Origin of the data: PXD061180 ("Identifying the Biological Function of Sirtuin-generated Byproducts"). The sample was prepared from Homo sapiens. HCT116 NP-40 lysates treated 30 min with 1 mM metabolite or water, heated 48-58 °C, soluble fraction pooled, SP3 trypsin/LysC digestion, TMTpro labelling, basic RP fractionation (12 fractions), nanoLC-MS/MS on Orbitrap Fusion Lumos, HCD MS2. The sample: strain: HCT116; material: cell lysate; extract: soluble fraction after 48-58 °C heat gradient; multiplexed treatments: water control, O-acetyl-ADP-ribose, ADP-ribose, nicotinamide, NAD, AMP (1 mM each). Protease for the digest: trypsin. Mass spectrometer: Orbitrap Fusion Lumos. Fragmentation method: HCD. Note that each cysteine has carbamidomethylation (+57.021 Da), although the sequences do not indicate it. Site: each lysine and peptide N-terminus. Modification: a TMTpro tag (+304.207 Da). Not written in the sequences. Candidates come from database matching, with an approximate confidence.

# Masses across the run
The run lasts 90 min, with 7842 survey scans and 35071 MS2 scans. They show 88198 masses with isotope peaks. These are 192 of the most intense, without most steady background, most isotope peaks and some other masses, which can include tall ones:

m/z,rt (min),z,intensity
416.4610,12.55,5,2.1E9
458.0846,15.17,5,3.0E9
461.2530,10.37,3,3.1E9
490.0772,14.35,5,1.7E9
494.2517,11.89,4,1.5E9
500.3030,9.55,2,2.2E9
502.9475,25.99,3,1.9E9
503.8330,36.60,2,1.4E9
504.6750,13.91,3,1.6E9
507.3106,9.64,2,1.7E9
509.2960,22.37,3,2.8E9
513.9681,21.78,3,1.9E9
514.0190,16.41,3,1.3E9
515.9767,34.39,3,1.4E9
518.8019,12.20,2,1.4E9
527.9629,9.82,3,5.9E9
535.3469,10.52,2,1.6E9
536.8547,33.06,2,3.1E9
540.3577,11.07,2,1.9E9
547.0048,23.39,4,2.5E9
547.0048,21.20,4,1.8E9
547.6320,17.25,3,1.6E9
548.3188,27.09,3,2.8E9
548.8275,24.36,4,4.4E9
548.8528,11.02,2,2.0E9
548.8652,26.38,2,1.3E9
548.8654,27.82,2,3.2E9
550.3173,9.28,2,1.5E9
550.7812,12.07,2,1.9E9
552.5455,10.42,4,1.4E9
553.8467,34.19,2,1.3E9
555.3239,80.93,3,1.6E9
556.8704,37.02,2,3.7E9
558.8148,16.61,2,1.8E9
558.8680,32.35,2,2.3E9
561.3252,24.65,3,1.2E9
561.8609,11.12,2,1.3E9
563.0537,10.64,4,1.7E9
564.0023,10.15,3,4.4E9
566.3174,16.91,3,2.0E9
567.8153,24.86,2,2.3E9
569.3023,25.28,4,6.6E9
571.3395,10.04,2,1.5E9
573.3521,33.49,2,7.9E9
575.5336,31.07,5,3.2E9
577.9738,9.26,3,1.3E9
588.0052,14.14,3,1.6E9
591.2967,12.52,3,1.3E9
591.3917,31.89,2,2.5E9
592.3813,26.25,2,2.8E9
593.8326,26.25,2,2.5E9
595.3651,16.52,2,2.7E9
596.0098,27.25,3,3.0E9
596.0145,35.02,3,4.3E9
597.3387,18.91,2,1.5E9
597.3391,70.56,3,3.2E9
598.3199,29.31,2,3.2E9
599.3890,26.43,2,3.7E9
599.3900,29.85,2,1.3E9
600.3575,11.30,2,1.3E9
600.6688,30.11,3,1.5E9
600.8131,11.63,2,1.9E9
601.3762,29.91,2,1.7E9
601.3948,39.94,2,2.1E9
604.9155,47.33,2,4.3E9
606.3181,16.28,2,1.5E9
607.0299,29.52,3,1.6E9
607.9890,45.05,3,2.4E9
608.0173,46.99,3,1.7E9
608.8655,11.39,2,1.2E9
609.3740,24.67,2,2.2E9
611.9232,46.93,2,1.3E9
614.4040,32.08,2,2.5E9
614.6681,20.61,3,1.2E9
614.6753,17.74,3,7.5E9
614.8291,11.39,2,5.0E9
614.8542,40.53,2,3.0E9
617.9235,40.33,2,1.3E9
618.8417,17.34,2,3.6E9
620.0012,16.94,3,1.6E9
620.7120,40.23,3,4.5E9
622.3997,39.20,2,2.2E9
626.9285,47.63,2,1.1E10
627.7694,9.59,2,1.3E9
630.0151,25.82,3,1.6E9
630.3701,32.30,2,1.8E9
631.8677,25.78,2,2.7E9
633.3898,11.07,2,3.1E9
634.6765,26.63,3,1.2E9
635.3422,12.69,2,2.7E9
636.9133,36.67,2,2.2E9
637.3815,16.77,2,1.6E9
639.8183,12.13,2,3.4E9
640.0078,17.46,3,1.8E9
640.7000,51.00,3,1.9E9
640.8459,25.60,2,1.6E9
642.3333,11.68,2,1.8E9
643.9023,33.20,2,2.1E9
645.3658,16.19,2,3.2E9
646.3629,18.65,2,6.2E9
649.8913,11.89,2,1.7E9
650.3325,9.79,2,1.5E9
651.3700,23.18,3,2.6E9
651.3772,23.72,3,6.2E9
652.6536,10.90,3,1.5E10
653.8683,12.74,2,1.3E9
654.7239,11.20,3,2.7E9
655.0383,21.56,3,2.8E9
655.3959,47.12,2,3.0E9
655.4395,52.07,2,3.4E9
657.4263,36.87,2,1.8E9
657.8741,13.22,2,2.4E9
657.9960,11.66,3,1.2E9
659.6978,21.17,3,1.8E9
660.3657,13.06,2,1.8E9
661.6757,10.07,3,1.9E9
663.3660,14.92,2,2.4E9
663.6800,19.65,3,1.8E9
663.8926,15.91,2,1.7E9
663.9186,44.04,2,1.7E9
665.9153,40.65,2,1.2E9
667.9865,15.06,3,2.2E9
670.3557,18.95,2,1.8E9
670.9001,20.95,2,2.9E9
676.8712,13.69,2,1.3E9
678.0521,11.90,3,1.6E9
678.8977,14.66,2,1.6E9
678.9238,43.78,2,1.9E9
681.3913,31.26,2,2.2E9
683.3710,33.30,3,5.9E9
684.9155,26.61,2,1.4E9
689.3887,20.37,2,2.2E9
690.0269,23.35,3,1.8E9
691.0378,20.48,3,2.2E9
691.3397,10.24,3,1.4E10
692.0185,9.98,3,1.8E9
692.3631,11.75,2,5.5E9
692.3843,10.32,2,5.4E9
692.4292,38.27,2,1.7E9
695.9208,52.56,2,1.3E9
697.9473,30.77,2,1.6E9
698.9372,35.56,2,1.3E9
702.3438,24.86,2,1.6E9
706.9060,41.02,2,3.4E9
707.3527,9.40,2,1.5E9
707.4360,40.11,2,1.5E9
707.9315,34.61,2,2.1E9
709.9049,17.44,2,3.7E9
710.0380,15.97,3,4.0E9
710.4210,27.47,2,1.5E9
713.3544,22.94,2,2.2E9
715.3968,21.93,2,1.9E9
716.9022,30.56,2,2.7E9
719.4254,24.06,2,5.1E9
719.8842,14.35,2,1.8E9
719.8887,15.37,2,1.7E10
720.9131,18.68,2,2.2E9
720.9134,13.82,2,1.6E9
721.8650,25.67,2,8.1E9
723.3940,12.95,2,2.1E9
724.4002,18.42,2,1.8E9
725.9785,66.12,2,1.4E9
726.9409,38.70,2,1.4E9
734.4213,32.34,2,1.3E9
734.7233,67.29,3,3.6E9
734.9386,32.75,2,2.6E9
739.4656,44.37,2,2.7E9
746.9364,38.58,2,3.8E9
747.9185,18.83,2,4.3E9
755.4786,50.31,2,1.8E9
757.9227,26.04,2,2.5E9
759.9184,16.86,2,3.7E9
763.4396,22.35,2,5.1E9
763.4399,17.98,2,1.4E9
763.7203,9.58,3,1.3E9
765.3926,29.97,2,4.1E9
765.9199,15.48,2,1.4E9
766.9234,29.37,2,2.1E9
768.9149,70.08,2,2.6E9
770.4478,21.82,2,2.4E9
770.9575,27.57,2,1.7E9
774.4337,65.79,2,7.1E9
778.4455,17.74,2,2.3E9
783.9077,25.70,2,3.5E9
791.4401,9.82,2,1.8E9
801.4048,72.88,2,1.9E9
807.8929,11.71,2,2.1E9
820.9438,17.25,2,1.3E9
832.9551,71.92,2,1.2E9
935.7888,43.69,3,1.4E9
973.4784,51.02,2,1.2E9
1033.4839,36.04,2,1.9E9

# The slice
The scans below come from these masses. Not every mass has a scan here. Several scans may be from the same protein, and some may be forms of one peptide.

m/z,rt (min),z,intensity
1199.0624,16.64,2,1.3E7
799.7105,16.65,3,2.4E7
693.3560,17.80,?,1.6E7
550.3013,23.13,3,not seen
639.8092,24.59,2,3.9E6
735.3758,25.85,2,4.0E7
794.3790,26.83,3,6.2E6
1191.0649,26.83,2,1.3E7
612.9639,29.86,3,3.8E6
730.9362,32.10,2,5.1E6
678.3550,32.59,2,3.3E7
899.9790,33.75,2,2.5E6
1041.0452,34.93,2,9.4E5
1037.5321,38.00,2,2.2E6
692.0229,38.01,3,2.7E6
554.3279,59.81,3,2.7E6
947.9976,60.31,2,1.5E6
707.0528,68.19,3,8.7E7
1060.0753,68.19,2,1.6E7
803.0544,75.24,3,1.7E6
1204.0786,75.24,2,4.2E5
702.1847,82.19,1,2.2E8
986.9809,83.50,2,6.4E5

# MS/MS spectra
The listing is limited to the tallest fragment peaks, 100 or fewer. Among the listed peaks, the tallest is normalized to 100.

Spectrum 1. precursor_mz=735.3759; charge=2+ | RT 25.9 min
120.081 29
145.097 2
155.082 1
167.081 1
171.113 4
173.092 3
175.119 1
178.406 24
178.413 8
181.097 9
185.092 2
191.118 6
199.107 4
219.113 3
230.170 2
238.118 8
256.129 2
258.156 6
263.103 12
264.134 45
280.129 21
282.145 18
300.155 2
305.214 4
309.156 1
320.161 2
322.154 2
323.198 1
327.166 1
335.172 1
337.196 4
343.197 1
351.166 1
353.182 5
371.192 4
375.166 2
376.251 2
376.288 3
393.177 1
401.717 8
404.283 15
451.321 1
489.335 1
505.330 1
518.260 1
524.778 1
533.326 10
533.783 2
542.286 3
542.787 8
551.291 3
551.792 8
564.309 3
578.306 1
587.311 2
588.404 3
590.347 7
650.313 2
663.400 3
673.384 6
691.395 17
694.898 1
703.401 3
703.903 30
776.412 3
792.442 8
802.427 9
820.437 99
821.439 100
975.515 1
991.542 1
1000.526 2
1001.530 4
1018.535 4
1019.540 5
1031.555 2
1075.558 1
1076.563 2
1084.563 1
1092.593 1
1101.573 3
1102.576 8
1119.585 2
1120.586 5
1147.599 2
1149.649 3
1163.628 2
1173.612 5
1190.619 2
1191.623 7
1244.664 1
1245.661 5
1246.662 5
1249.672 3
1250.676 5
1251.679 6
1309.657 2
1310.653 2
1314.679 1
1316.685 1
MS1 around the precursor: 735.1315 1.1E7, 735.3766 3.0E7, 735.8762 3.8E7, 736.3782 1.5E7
Candidates:
* VEGTEPTTAFN	0.99
Protein: Nucleolin (NCL, P19338)
Fragment matches: 280.13 [y2+ +FN] | 351.17 [y3+ +A] | 650.31 [y6+ +PTT] | 404.28 [b1+ +V] | 533.33 [b2+ +E] | 590.35 [b3+ +G] | 691.40 [b4+ +T] | 820.44 [b5+ +E] | 1018.54 [b7+ +PT] | 1119.59 [b8+ +T] | 1190.62 [b9+ +A] | 263.10 [y2-NH3+] | 673.38 [b4-H2O+] | 802.43 [b5-H2O+] | 1000.53 [b7-H2O+] | 1101.57 [b8-H2O+] | 376.29 [a1+] | 505.33 [a2+] | 663.40 [a4+] | 792.44 [a5+] | 282.15 [int PTT-H2O] | 300.16 [int PTT] | 320.16 [int TAF] | 371.19 [int PTTA] | 518.26 [int PTTAF] | 120.08 [immonium F] | 305.21 [intact tag] | 821.44 [b5+ M+1]

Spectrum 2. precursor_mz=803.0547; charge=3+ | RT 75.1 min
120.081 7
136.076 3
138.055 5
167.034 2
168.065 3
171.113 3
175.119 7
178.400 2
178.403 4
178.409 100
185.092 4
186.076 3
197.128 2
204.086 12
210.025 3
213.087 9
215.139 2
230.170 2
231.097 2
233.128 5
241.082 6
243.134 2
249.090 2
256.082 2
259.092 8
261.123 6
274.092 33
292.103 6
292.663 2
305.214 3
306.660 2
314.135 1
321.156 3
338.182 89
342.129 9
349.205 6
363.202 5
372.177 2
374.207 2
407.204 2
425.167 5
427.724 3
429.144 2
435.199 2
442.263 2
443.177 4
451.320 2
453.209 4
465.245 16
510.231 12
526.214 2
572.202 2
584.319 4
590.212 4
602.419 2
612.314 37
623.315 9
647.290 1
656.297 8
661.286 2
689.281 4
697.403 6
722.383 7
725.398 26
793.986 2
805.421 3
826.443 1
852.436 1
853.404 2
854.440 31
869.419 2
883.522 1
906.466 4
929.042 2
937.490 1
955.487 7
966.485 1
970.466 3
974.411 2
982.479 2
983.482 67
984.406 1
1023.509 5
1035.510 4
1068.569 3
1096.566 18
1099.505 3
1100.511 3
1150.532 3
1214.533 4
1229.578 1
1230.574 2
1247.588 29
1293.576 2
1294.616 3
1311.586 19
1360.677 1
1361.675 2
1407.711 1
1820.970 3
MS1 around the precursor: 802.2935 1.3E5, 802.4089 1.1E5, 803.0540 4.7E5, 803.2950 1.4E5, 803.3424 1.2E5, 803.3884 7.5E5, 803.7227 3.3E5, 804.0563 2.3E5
Candidates:
* CFIEEIPDETM[Oxidation]VIGN[Deamidated]YR	0.99
Protein: Transmembrane emp24 domain-containing protein 4 (TMED4, Q7Z7H5) (or a close relative)
Fragment matches: 175.12 [y1+ +R] | 338.18 [y2+ +Y] | 453.21 [y3+ +N[Deamidated]] | 510.23 [y4+ +G] | 623.32 [y5+ +I] | 722.38 [y6+ +V] | 869.42 [y7+ +M[Oxidation]] | 970.47 [y8+ +T] | 1099.51 [y9+ +E] | 1214.53 [y10+ +D] | 1311.59 [y11+ +P] | 656.30 [y11++] | 465.25 [b1+ +C] | 612.31 [b2+ +F] | 725.40 [b3+ +I] | 854.44 [b4+ +E] | 983.48 [b5+ +E] | 1096.57 [b6+ +I] | 321.16 [y2-NH3+] | 435.20 [y3-H2O+] | 805.42 [y7-CH4SO+] | 906.47 [y8-CH4SO+] | 1035.51 [y9-CH4SO+] | 1150.53 [y10-CH4SO+] | 1247.59 [y11-CH4SO+] | 1293.58 [y11-H2O+] | 647.29 [y11-H2O++] | 1360.68 [y12-CH4SO+] | 584.32 [a2+] | 697.40 [a3+] | 826.44 [a4+] | 955.49 [a5+] | 1068.57 [a6+] | 171.11 [int IG] | 185.09 [int PD-CO] | 213.09 [int PD] | 215.14 [int IE-CO] | 231.10 [int ET] | 241.08 [int EE-H2O] | 243.13 [int IE] | 249.09 [int TM[Oxidation]] | 259.09 [int EE] | 342.13 [int PDE] | 372.18 [int IEE] | 443.18 [int PDET] | 590.21 [int PDETM[Oxidation]] | 689.28 [int PDETM[Oxidation]V] | 120.08 [immonium F] | 136.08 [immonium Y] | 305.21 [intact tag] | 1100.51 [y9+ M+1] | 1361.68 [y12-CH4SO+ M+1]

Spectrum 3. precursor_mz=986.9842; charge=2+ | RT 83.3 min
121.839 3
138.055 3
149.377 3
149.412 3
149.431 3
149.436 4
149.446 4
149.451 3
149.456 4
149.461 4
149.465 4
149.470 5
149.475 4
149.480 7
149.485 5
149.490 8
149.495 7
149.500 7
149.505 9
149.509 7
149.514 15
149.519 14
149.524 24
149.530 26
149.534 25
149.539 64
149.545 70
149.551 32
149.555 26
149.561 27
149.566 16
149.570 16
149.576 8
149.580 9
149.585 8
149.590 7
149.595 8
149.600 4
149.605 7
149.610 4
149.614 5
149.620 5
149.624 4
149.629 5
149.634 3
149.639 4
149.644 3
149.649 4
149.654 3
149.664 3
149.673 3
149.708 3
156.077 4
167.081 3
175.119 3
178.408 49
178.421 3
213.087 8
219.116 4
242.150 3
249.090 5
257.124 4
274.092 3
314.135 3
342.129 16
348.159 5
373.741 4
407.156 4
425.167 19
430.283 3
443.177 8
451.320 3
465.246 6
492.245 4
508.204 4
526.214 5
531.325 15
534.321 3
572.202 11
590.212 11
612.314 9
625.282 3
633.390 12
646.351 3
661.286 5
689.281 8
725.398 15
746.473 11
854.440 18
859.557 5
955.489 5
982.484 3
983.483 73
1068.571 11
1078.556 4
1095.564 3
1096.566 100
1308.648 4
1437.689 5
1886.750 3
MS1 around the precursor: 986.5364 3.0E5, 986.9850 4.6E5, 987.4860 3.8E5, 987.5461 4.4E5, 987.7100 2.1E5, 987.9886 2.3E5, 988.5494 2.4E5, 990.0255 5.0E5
Relative to scan 2, the neutral mass is about 434.19 Da lighter. The peaks in common include scan 2's b1+, b2+, b3+, b4+, b5+ and b6+.
Candidates:
* CFIEEIPDETM[Oxidation]VIG	0.99
Protein: Transmembrane emp24 domain-containing protein 4 (TMED4, Q7Z7H5) (or a close relative)
Fragment matches: 465.25 [b1+ +C] | 612.31 [b2+ +F] | 725.40 [b3+ +I] | 854.44 [b4+ +E] | 983.48 [b5+ +E] | 1096.57 [b6+ +I] | 1308.65 [b8+ +PD] | 1437.69 [b9+ +E] | 1078.56 [b6-H2O+] | 955.49 [a5+] | 1068.57 [a6+] | 342.13 [int PDE] | 348.16 [int TM[Oxidation]V] | 443.18 [int PDET] | 590.21 [int PDETM[Oxidation]] | 689.28 [int PDETM[Oxidation]V]

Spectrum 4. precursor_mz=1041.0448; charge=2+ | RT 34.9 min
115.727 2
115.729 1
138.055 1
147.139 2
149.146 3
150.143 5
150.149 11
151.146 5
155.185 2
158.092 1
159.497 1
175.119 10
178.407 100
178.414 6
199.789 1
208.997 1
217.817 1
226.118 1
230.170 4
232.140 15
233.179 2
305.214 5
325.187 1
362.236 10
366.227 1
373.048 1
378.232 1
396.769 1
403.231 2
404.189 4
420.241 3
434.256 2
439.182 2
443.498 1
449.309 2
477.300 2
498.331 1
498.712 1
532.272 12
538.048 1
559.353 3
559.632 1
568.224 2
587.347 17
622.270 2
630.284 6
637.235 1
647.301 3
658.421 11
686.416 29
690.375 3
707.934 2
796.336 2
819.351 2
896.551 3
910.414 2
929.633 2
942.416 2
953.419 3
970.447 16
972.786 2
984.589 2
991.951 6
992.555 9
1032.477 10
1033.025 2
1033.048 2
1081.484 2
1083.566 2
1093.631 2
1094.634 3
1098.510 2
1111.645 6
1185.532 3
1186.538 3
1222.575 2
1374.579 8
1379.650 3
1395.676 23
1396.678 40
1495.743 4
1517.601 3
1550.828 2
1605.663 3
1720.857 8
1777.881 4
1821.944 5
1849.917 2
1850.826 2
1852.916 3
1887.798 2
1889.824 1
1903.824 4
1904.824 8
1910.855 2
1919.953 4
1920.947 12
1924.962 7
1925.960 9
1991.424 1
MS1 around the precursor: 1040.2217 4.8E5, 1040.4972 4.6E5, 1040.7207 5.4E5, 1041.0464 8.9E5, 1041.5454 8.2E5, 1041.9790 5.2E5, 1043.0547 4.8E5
Candidates:
* GPQVPLSQPPEDELDR	0.99
Protein: Thyroid receptor-interacting protein 6 (TRIP6, Q15654)
Fragment matches: 175.12 [y1+ +R] | 403.23 [y3+ +LD] | 532.27 [y4+ +E] | 647.30 [y5+ +D] | 970.45 [y8+ +PPE] | 1098.51 [y9+ +Q] | 1185.53 [y10+ +S] | 1395.68 [y12+ +PL] | 362.24 [b1+ +G] | 587.35 [b3+ +PQ] | 686.42 [b4+ +V] | 896.55 [b6+ +PL] | 1111.65 [b8+ +SQ] | 158.09 [y1-NH3+] | 953.42 [y8-NH3+] | 1081.48 [y9-NH3+] | 1093.63 [b8-H2O+] | 559.35 [a3+] | 658.42 [a4+] | 325.19 [int PQV] | 439.18 [int PPED] | 568.22 [int PPEDE] | 305.21 [intact tag] | 1094.63 [b8-H2O+ M+1] | 1186.54 [y10+ M+1]

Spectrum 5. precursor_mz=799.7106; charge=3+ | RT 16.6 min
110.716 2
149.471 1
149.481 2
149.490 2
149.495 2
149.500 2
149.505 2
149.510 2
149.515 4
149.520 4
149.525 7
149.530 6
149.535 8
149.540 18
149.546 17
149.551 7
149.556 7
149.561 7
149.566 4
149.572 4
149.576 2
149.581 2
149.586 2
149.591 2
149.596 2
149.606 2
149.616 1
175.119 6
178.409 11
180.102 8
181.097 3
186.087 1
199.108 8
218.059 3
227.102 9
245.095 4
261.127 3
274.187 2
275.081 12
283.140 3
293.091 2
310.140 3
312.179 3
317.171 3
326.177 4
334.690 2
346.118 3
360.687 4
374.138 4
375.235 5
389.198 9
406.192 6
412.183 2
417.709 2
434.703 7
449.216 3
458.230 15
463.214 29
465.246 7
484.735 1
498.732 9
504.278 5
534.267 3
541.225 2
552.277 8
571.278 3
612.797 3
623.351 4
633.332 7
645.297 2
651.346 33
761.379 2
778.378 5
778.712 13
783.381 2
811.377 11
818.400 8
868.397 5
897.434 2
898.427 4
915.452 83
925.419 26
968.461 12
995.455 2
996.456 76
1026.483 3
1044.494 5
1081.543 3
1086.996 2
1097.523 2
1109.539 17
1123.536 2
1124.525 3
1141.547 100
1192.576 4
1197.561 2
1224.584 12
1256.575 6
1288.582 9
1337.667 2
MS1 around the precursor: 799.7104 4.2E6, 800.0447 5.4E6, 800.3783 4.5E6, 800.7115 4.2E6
Candidates:
* CSVCGGAIM[Oxidation]PEPGQEETVR	0.99
Protein: Thyroid receptor-interacting protein 6 (TRIP6, Q15654)
Fragment matches: 175.12 [y1+ +R] | 274.19 [y2+ +V] | 375.24 [y3+ +T] | 504.28 [y4+ +E] | 761.38 [y6+ +QE] | 818.40 [y7+ +G] | 915.45 [y8+ +P] | 458.23 [y8++] | 1044.49 [y9+ +E] | 1141.55 [y10+ +P] | 571.28 [y10++] | 1288.58 [y11+ +M[Oxidation]] | 465.25 [b1+ +C] | 552.28 [b2+ +S] | 651.35 [b3+ +V] | 811.38 [b4+ +C] | 868.40 [b5+ +G] | 925.42 [b6+ +G] | 996.46 [b7+ +A] | 1109.54 [b8+ +I] | 1256.58 [b9+ +M[Oxidation]] | 898.43 [y8-NH3+] | 1026.48 [y9-H2O+] | 1123.54 [y10-H2O+] | 1124.53 [y10-NH3+] | 1224.58 [y11-CH4SO+] | 1337.67 [y12-CH4SO+] | 534.27 [b2-H2O+] | 1192.58 [b9-CH4SO+] | 623.35 [a3+] | 783.38 [a4+] | 968.46 [a7+] | 1081.54 [a8+] | 778.38 [precursor-CH4SO+++] | 186.09 [int GQ] | 199.11 [int PE-CO] | 218.06 [int CG] | 227.10 [int PE] | 245.10 [int M[Oxidation]P] | 261.13 [int IM[Oxidation]] | 275.08 [int CGG] | 283.14 [int PGQ] | 346.12 [int CGGA] | 374.14 [int M[Oxidation]PE] | 412.18 [int EPGQ] | 541.23 [int PGQEE]

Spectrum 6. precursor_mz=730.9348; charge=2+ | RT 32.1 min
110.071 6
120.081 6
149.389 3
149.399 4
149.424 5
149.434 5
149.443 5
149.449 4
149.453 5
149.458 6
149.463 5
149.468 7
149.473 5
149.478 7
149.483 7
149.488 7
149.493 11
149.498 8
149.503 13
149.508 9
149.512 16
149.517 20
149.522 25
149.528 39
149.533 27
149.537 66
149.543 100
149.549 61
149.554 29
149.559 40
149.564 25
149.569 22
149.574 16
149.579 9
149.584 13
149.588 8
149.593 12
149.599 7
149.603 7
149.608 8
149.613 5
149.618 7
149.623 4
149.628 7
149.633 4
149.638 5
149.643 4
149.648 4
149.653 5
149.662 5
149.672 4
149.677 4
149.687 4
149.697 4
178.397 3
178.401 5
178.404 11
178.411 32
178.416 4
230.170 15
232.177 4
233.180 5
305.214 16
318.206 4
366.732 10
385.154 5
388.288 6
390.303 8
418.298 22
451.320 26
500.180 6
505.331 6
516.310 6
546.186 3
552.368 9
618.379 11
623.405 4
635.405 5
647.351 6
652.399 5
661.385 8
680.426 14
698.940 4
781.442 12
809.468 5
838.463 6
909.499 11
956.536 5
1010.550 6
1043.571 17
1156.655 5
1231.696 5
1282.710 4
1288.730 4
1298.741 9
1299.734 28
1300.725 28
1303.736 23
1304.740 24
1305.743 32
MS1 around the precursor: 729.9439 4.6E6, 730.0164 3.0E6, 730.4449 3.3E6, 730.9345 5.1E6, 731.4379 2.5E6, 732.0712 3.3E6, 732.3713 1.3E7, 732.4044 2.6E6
Candidates:
* LSFEGATK	0.90
Protein: Exosome complex component RRP40 (EXOSC3, Q9NQT5)
Fragment matches: 451.32 [y1+ +K] | 552.37 [y2+ +T] | 623.41 [y3+ +A] | 680.43 [y4+ +G] | 809.47 [y5+ +E] | 956.54 [y6+ +F] | 1043.57 [y7+ +S] | 418.30 [b1+ +L] | 505.33 [b2+ +S] | 652.40 [b3+ +F] | 781.44 [b4+ +E] | 838.46 [b5+ +G] | 909.50 [b6+ +A] | 1010.55 [b7+ +T] | 390.30 [a1+] | 120.08 [immonium F] | 305.21 [intact tag]

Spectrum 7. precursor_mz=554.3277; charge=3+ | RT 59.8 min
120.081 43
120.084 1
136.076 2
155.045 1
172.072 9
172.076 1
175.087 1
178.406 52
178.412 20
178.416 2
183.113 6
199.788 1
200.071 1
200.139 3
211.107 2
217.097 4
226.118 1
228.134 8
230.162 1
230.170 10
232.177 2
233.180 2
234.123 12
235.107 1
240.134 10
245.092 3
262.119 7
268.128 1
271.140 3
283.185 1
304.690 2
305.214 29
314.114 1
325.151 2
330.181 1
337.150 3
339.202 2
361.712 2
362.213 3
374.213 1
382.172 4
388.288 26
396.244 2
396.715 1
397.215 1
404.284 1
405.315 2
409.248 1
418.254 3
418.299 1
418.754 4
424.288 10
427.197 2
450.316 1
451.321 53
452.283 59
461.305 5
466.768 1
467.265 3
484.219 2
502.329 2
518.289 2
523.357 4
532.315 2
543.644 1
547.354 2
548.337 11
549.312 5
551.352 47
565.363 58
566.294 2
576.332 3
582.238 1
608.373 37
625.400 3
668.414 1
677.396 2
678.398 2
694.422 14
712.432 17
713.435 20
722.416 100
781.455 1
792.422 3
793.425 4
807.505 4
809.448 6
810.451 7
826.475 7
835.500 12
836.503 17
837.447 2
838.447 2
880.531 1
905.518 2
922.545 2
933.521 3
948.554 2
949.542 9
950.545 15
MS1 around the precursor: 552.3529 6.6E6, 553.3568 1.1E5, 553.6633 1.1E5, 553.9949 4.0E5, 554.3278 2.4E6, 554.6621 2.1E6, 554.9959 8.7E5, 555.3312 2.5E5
Candidates:
* FVGNLNFNK	0.99
Protein: Nucleolin (NCL, P19338)
Fragment matches: 451.32 [y1+ +K] | 565.36 [y2+ +N] | 283.19 [y2++] | 712.43 [y3+ +F] | 826.48 [y4+ +N] | 452.28 [b1+ +F] | 551.35 [b2+ +V] | 608.37 [b3+ +G] | 722.42 [b4+ +N] | 835.50 [b5+ +L] | 949.54 [b6+ +N] | 547.35 [y2-H2O+] | 548.34 [y2-NH3+] | 694.42 [y3-H2O+] | 809.45 [y4-NH3+] | 424.29 [a1+] | 523.36 [a2+] | 807.51 [a5+] | 172.07 [int GN] | 200.14 [int NL-CO] | 228.13 [int NL] | 234.12 [int NF-CO] | 262.12 [int NF] | 271.14 [int VGN] | 120.08 [immonium F] | 305.21 [intact tag]

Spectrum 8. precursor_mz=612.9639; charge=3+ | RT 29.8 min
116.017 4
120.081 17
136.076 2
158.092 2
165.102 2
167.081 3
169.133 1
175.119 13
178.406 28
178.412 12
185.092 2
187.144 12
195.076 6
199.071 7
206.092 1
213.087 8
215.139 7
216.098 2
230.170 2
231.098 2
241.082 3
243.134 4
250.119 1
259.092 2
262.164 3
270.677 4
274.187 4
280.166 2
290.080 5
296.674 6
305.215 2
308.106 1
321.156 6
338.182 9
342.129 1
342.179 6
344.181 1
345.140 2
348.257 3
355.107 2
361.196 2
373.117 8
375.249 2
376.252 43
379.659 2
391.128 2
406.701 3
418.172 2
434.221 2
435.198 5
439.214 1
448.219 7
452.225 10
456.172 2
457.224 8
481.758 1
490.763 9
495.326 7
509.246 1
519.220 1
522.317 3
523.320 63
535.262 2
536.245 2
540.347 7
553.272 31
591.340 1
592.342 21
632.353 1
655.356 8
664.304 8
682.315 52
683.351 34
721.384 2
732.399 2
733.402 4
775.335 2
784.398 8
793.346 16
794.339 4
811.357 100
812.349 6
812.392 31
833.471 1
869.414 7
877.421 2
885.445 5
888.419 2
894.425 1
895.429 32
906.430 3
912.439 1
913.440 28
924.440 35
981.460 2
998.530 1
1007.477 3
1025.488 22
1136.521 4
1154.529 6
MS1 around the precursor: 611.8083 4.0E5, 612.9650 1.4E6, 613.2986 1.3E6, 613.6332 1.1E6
Candidates:
* AFCETLEETNYR	0.99
Protein: Sorting nexin-16 (SNX16, P57768)
Fragment matches: 175.12 [y1+ +R] | 338.18 [y2+ +Y] | 452.23 [y3+ +N] | 553.27 [y4+ +T] | 682.32 [y5+ +E] | 811.36 [y6+ +E] | 924.44 [y7+ +L] | 1025.49 [y8+ +T] | 1154.53 [y9+ +E] | 376.25 [b1+ +A] | 523.32 [b2+ +F] | 683.35 [b3+ +C] | 812.39 [b4+ +E] | 913.44 [b5+ +T] | 158.09 [y1-NH3+] | 321.16 [y2-NH3+] | 435.20 [y3-NH3+] | 535.26 [y4-H2O+] | 536.25 [y4-NH3+] | 664.30 [y5-H2O+] | 793.35 [y6-H2O+] | 906.43 [y7-H2O+] | 1007.48 [y8-H2O+] | 1136.52 [y9-H2O+] | 895.43 [b5-H2O+] | 348.26 [a1+] | 495.33 [a2+] | 655.36 [a3+] | 784.40 [a4+] | 885.45 [a5+] | 187.14 [int TL-CO] | 213.09 [int ET-H2O] | 215.14 [int TL] | 216.10 [int TN] | 231.10 [int ET] | 241.08 [int EE-H2O] | 243.13 [int LE] | 259.09 [int EE] | 290.08 [int CE] | 308.11 [int FC] | 344.18 [int ETL] | 345.14 [int ETN] | 373.12 [int CET-H2O] | 391.13 [int CET] | 120.08 [immonium F] | 136.08 [immonium Y] | 305.22 [intact tag]

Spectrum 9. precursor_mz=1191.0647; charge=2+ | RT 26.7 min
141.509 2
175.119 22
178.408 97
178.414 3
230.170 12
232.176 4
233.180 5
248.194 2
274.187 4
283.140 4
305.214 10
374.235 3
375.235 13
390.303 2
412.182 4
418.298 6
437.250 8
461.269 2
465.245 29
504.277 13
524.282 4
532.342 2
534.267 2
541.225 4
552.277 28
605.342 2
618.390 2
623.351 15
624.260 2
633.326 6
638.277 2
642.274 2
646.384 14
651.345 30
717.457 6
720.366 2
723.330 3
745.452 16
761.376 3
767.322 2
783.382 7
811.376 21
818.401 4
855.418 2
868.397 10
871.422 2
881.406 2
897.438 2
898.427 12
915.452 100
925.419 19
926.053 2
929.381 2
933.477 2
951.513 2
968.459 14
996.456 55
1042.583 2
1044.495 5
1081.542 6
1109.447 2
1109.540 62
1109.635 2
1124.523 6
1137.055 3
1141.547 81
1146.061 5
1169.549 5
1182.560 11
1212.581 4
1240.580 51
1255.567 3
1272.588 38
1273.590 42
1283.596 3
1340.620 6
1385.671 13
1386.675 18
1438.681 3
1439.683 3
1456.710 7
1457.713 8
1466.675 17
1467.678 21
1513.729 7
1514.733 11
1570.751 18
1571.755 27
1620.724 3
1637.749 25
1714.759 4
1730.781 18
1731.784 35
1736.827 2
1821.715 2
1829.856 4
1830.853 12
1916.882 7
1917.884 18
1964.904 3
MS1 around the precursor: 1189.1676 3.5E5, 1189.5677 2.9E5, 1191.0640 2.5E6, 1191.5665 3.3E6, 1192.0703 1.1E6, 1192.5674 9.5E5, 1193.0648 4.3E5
Relative to scan 5, the neutral mass is about 16.00 Da lighter. Shared peaks include that scan's y2+, y3+, y4+, y6+, y7+, y8+, y9+ and y10+. Moved by the same mass: that scan's b9+ to 1240.58, y11+ to 1272.59.
Candidates:
* CSVCGGAIMPEPGQEETVR	0.99
Protein: Thyroid receptor-interacting protein 6 (TRIP6, Q15654)
Fragment matches: 175.12 [y1+ +R] | 274.19 [y2+ +V] | 375.24 [y3+ +T] | 504.28 [y4+ +E] | 633.33 [y5+ +E] | 761.38 [y6+ +Q] | 818.40 [y7+ +G] | 915.45 [y8+ +P] | 1044.50 [y9+ +E] | 1141.55 [y10+ +P] | 1272.59 [y11+ +M] | 1385.67 [y12+ +I] | 1456.71 [y13+ +A] | 1513.73 [y14+ +G] | 1570.75 [y15+ +G] | 1730.78 [y16+ +C] | 1829.86 [y17+ +V] | 1916.88 [y18+ +S] | 465.25 [b1+ +C] | 552.28 [b2+ +S] | 651.35 [b3+ +V] | 811.38 [b4+ +C] | 868.40 [b5+ +G] | 925.42 [b6+ +G] | 996.46 [b7+ +A] | 1109.54 [b8+ +I] | 1240.58 [b9+ +M] | 1466.68 [b11+ +PE] | 897.44 [y8-H2O+] | 898.43 [y8-NH3+] | 1124.52 [y10-NH3+] | 1255.57 [y11-NH3+] | 1439.68 [y13-NH3+] | 534.27 [b2-H2O+] | 1731.78 [b14-NH3+] | 437.25 [a1+] | 524.28 [a2+] | 623.35 [a3+] | 783.38 [a4+] | 968.46 [a7+] | 1081.54 [a8+] | 1212.58 [a9+] | 1438.68 [a11+] | 1182.56 [precursor-NH3++] | 283.14 [int PGQ] | 412.18 [int EPGQ] | 541.23 [int PGQEE] | 638.28 [int PEPGQE] | 642.27 [int PGQEET] | 305.21 [intact tag] | 1273.59 [y11+ M+1] | 1386.68 [y12+ M+1] | 1457.71 [y13+ M+1] | 1467.68 [b11+ M+1] | 1514.73 [y14+ M+1] | 1571.76 [y15+ M+1]

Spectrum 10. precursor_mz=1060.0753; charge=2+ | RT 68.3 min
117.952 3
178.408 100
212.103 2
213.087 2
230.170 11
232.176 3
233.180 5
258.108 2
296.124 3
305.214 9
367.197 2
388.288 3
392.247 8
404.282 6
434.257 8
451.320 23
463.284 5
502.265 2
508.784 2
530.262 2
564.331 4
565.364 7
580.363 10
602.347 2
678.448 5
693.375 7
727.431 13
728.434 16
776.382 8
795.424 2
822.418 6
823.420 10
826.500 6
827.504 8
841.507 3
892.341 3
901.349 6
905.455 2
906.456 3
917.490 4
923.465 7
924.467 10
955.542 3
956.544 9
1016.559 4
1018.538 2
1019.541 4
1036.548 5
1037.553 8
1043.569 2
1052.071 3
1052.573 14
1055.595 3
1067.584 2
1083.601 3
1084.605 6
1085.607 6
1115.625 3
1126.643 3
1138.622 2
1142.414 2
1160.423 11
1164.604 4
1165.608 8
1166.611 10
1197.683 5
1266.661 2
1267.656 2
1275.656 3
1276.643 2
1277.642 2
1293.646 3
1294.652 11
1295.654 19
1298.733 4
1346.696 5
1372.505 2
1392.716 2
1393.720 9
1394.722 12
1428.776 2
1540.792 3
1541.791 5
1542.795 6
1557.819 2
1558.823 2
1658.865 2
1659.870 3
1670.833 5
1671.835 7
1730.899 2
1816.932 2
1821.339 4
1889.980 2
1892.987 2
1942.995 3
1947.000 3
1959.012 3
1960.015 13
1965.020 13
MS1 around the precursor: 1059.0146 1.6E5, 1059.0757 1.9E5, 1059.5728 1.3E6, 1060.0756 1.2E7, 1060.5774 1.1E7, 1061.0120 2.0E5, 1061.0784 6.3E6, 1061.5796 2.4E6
Candidates:
* SATEETLQEVFEK	0.99
Protein: Nucleolin (NCL, P19338)
Fragment matches: 451.32 [y1+ +K] | 580.36 [y2+ +E] | 727.43 [y3+ +F] | 826.50 [y4+ +V] | 955.54 [y5+ +E] | 1083.60 [y6+ +Q] | 392.25 [b1+ +S] | 463.28 [b2+ +A] | 564.33 [b3+ +T] | 693.38 [b4+ +E] | 822.42 [b5+ +E] | 923.47 [b6+ +T] | 1036.55 [b7+ +L] | 1164.60 [b8+ +Q] | 1293.65 [b9+ +E] | 1392.72 [b10+ +V] | 905.46 [b6-H2O+] | 1018.54 [b7-H2O+] | 305.21 [intact tag]

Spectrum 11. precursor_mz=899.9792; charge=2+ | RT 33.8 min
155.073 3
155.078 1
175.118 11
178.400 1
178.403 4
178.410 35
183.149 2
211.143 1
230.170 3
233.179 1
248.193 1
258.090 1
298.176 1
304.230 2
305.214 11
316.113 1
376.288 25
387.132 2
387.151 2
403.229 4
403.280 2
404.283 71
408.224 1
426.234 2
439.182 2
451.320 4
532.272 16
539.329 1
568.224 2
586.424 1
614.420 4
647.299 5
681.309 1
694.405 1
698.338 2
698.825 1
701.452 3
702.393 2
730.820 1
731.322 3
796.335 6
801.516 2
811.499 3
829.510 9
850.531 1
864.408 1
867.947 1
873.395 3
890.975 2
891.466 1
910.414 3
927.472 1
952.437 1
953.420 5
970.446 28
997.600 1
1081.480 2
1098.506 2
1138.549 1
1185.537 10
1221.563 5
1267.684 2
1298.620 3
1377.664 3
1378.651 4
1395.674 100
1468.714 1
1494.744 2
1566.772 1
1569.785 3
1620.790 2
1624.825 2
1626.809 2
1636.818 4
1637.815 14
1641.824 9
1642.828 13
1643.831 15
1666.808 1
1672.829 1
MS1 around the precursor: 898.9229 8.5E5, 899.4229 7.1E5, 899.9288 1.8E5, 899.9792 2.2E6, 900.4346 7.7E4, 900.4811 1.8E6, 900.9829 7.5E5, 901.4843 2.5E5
Relative to scan 4, this peptide measures about 282.13 Da lighter. Shared peaks include that scan's y1+, y3+, y4+, y5+, y8+, y9+, y10+ and y12+. Moved by the same mass: that scan's b4+ to 404.28 (b1+ here), b6+ to 614.42 (b3+ here), b8+ to 829.51 (b5+ here).
Candidates:
* VPLSQPPEDELDR	0.99
Protein: Thyroid receptor-interacting protein 6 (TRIP6, Q15654)
Fragment matches: 175.12 [y1+ +R] | 403.23 [y3+ +LD] | 532.27 [y4+ +E] | 647.30 [y5+ +D] | 873.40 [y7+ +PE] | 970.45 [y8+ +P] | 1098.51 [y9+ +Q] | 1185.54 [y10+ +S] | 1298.62 [y11+ +L] | 1395.67 [y12+ +P] | 698.34 [y12++] | 404.28 [b1+ +V] | 614.42 [b3+ +PL] | 701.45 [b4+ +S] | 829.51 [b5+ +Q] | 1267.68 [b9+] | 1624.83 [b12+ +ELD] | 952.44 [y8-H2O+] | 953.42 [y8-NH3+] | 1081.48 [y9-NH3+] | 1377.66 [y12-H2O+] | 1378.65 [y12-NH3+] | 811.50 [b5-H2O+] | 376.29 [a1+] | 586.42 [a3+] | 801.52 [a5+] | 890.98 [precursor-H2O++] | 891.47 [precursor-NH3++] | 183.15 [int PL-CO] | 211.14 [int PL] | 298.18 [int PLS] | 426.23 [int PLSQ] | 439.18 [int PPED] | 568.22 [int PPEDE] | 681.31 [int PPEDEL] | 305.21 [intact tag]

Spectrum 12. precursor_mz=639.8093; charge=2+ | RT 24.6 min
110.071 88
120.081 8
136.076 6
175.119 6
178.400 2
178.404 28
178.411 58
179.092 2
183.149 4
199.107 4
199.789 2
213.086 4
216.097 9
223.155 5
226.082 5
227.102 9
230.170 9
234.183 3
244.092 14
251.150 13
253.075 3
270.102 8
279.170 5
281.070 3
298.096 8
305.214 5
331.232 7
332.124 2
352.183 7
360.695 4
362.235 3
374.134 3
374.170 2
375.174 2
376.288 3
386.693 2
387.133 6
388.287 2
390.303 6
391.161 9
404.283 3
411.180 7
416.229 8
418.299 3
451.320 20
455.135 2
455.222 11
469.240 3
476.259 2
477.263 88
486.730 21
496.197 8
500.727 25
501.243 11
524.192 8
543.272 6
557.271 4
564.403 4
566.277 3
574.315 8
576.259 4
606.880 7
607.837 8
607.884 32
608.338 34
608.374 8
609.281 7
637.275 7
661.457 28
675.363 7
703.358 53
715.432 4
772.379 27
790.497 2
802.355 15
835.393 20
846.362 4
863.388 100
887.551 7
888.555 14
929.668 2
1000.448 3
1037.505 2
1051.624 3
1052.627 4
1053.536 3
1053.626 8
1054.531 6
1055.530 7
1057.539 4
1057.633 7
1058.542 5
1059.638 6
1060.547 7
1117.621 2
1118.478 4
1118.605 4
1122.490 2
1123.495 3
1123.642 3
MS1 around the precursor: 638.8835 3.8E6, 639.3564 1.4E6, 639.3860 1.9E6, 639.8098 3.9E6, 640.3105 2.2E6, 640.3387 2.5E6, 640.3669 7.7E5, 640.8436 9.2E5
Candidates:
* GDPECHLF	0.99
Protein: Insulin-like growth factor-binding protein 2 (IGFBP2, P18065)
Fragment matches: 279.17 [y2+ +LF] | 416.23 [y3+ +H] | 576.26 [y4+ +C] | 802.36 [y6+ +PE] | 362.24 [b1+ +G] | 477.26 [b2+ +D] | 574.32 [b3+ +P] | 703.36 [b4+ +E] | 863.39 [b5+ +C] | 1000.45 [b6+ +H] | 500.73 [b6++] | 557.27 [b7++ +L] | 675.36 [a4+] | 835.39 [a5+] | 387.13 [int PEC] | 411.18 [int CHL] | 524.19 [int PECH] | 637.28 [int PECHL] | 110.07 [immonium H] | 120.08 [immonium F] | 305.21 [intact tag]

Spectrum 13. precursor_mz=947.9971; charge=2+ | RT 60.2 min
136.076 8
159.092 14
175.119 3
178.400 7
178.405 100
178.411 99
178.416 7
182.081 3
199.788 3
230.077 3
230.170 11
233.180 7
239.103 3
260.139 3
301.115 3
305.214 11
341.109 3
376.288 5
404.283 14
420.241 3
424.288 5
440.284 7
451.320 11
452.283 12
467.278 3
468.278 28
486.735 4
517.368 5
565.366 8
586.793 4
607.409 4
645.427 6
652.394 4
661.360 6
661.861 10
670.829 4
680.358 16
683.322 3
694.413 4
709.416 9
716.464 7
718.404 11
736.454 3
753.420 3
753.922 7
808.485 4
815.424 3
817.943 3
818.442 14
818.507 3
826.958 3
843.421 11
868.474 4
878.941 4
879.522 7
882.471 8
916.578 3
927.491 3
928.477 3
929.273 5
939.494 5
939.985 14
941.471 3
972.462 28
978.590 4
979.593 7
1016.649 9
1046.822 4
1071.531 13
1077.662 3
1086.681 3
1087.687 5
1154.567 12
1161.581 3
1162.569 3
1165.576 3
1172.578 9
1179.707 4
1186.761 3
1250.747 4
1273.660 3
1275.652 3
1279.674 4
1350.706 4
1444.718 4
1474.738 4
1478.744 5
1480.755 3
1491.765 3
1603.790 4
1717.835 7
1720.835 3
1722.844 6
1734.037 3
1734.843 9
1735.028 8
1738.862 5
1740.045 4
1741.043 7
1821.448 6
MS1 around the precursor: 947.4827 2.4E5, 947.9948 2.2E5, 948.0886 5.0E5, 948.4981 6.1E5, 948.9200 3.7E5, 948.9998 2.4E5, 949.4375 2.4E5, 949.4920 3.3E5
Candidates: no reliable match

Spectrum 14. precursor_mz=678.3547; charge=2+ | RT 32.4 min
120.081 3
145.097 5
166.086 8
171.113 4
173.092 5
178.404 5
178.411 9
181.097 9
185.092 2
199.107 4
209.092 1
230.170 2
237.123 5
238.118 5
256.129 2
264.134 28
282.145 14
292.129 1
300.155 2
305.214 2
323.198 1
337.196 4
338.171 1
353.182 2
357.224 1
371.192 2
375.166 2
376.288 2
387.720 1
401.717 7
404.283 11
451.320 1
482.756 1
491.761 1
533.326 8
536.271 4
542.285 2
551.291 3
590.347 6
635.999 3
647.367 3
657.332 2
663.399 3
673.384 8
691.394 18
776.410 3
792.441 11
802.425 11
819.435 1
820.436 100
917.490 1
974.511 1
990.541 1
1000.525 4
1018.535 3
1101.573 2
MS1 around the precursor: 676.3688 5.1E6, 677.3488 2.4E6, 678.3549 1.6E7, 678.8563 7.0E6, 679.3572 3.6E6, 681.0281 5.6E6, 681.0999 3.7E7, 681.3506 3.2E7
Against scan 1, this peptide measures about 114.04 Da lighter. Recurring here: that scan's b1+, b2+, b3+, b4+, b5+ and b7+. Shifted by that mass: scan 1's y2+ to 166.09 (y1+ here), y3+ to 237.12 (y2+ here), y6+ to 536.27 (y5+ here).
Candidates:
* VEGTEPTTAF	0.99
Protein: Nucleolin (NCL, P19338)
Fragment matches: 166.09 [y1+ +F] | 237.12 [y2+ +A] | 338.17 [y3+ +T] | 536.27 [y5+ +PT] | 404.28 [b1+ +V] | 533.33 [b2+ +E] | 590.35 [b3+ +G] | 691.39 [b4+ +T] | 820.44 [b5+ +E] | 917.49 [b6+ +P] | 1018.54 [b7+ +T] | 673.38 [b4-H2O+] | 802.43 [b5-H2O+] | 1000.53 [b7-H2O+] | 1101.57 [b8-H2O+] | 376.29 [a1+] | 663.40 [a4+] | 792.44 [a5+] | 990.54 [a7+] | 145.10 [int TA-CO] | 171.11 [int PT-CO] | 173.09 [int TA] | 181.10 [int PT-H2O] | 199.11 [int PT] | 282.15 [int PTT-H2O] | 300.16 [int PTT] | 371.19 [int PTTA] | 120.08 [immonium F] | 305.21 [intact tag]

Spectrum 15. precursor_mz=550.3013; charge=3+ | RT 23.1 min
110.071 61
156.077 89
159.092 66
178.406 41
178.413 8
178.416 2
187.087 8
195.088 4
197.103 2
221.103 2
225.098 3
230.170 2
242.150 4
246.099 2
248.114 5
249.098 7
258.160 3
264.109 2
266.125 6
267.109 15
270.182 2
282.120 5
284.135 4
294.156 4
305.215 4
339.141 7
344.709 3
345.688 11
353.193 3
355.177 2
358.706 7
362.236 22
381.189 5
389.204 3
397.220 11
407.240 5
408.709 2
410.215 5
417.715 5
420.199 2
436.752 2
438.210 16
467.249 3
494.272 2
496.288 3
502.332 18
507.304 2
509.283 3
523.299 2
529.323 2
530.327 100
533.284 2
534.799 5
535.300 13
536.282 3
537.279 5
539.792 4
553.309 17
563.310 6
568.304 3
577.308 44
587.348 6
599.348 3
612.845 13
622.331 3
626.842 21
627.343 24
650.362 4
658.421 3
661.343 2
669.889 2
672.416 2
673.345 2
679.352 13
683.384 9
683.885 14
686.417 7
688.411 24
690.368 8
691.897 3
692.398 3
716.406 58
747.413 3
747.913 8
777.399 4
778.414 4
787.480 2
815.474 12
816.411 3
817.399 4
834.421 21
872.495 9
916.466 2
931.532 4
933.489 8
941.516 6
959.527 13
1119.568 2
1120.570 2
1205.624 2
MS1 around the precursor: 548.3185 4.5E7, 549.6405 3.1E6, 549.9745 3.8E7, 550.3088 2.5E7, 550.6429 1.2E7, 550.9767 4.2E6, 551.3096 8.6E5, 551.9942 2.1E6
Candidates:
* GPAWVGSHGVLQH	0.99
Protein: Thyroid receptor-interacting protein 6 (TRIP6, Q15654)
Fragment matches: 156.08 [y1+ +H] | 284.14 [y2+ +Q] | 397.22 [y3+ +L] | 496.29 [y4+ +V] | 553.31 [y5+ +G] | 690.37 [y6+ +H] | 345.69 [y6++] | 777.40 [y7+ +S] | 389.20 [y7++] | 834.42 [y8+ +G] | 417.72 [y8++] | 933.49 [y9+ +V] | 467.25 [y9++] | 1119.57 [y10+ +W] | 362.24 [b1+ +G] | 530.33 [b3+ +PA] | 716.41 [b4+ +W] | 815.47 [b5+ +V] | 872.50 [b6+ +G] | 959.53 [b7+ +S] | 577.31 [b9++ +HG] | 626.84 [b10++ +V] | 683.38 [b11++ +L] | 747.41 [b12++ +Q] | 266.13 [y2-H2O+] | 267.11 [y2-NH3+] | 536.28 [y5-NH3+] | 673.35 [y6-NH3+] | 816.41 [y8-H2O+] | 817.40 [y8-NH3+] | 408.71 [y8-H2O++] | 916.47 [y9-NH3+] | 941.52 [b7-H2O+] | 539.79 [b8-H2O++] | 568.30 [b9-H2O++] | 502.33 [a3+] | 688.41 [a4+] | 787.48 [a5+] | 931.53 [a7+] | 195.09 [int HG] | 197.10 [int SH-CO] | 225.10 [int SH] | 242.15 [int LQ] | 264.11 [int GSH-H2O] | 270.18 [int GVL] | 282.12 [int GSH] | 294.16 [int HGV] | 339.14 [int GSHG] | 355.18 [int PAW] | 381.19 [int VGSH] | 407.24 [int HGVL] | 110.07 [immonium H] | 159.09 [immonium W] | 305.22 [intact tag] | 627.34 [b10++ M+1] | 683.89 [b11++ M+1] | 1120.57 [y10+ M+1]

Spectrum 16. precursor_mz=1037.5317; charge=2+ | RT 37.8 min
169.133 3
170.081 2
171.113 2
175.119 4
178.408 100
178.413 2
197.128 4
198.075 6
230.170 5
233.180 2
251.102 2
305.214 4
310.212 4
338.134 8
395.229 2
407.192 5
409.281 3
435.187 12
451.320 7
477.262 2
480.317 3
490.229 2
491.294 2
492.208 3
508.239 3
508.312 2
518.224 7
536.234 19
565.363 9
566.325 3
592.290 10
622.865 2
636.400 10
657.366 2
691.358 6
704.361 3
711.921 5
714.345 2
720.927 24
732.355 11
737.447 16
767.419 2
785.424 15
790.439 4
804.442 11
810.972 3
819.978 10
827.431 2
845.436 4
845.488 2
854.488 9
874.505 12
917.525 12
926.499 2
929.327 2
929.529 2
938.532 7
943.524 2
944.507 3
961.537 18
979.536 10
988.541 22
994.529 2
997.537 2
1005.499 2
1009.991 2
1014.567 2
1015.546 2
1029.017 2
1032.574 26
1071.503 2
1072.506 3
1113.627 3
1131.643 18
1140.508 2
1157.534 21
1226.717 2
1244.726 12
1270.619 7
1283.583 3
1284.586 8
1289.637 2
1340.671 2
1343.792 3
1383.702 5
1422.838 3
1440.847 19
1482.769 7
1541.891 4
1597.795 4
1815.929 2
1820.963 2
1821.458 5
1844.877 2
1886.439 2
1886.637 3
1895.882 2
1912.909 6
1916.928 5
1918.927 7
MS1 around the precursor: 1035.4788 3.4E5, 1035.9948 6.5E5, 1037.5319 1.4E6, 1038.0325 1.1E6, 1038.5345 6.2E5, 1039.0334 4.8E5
Candidates:
* GDDVLLPCDQPSNLAR	0.99
Protein: Semaphorin-4G (SEMA4G, Q9NTN9)
Fragment matches: 175.12 [y1+ +R] | 657.37 [y6+] | 785.42 [y7+ +Q] | 1157.53 [y10+ +PCD] | 1270.62 [y11+ +L] | 1383.70 [y12+ +L] | 1482.77 [y13+ +V] | 1597.80 [y14+ +D] | 477.26 [b2+ +GD] | 592.29 [b3+ +D] | 691.36 [b4+ +V] | 804.44 [b5+ +L] | 917.53 [b6+ +L] | 1289.64 [b9+ +PCD] | 767.42 [y7-H2O+] | 1140.51 [y10-NH3+] | 1029.02 [precursor-NH3++] | 305.21 [intact tag]

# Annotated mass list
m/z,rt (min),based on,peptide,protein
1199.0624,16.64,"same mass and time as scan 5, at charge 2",CSVCGGAIM[Oxidation]PEPGQEETVR,TRIP6
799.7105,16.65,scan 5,CSVCGGAIM[Oxidation]PEPGQEETVR,TRIP6
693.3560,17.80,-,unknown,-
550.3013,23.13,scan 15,GPAWVGSHGVLQH,TRIP6
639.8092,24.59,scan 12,GDPECHLF,IGFBP2
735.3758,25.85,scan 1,VEGTEPTTAFN,NCL
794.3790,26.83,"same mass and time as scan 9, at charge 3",CSVCGGAIMPEPGQEETVR,TRIP6
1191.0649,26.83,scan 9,CSVCGGAIMPEPGQEETVR,TRIP6
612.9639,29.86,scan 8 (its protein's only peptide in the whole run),AFCETLEETNYR,SNX16 (rests on one peptide)
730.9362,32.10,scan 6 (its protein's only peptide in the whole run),LSFEGATK,EXOSC3 (rests on one peptide)
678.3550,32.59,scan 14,VEGTEPTTAF,NCL
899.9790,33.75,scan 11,VPLSQPPEDELDR,TRIP6
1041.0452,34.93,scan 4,GPQVPLSQPPEDELDR,TRIP6
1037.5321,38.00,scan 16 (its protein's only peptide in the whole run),GDDVLLPCDQPSNLAR,SEMA4G (rests on one peptide)
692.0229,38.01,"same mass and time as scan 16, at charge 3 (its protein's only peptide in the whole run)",GDDVLLPCDQPSNLAR,SEMA4G (rests on one peptide)
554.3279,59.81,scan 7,FVGNLNFNK,NCL
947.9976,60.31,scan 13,unknown,-
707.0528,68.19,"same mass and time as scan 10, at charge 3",SATEETLQEVFEK,NCL
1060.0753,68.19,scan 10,SATEETLQEVFEK,NCL
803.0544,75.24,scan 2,CFIEEIPDETM[Oxidation]VIGN[Deamidated]YR,TMED4 (or a close relative)
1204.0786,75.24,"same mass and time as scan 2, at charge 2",CFIEEIPDETM[Oxidation]VIGN[Deamidated]YR,TMED4 (or a close relative)
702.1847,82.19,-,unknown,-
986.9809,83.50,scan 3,CFIEEIPDETM[Oxidation]VIG,TMED4 (or a close relative)

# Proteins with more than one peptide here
- Scans 1, 7, 10 and 14: 4 peptides of Nucleolin (NCL, P19338). These scans cover residues 298-308, 310-318 and 496-508 of its 710 residues.
- Scans 2 and 3: 2 peptides of Transmembrane emp24 domain-containing protein 4 (TMED4, Q7Z7H5). These scans cover residues 41-57 of its 227 residues. Each could also come from a close relative.
- Scans 4, 5, 9, 11 and 15: 4 peptides of Thyroid receptor-interacting protein 6 (TRIP6, Q15654). These scans cover residues 65-77, 243-258 and 399-417 of its 476 residues.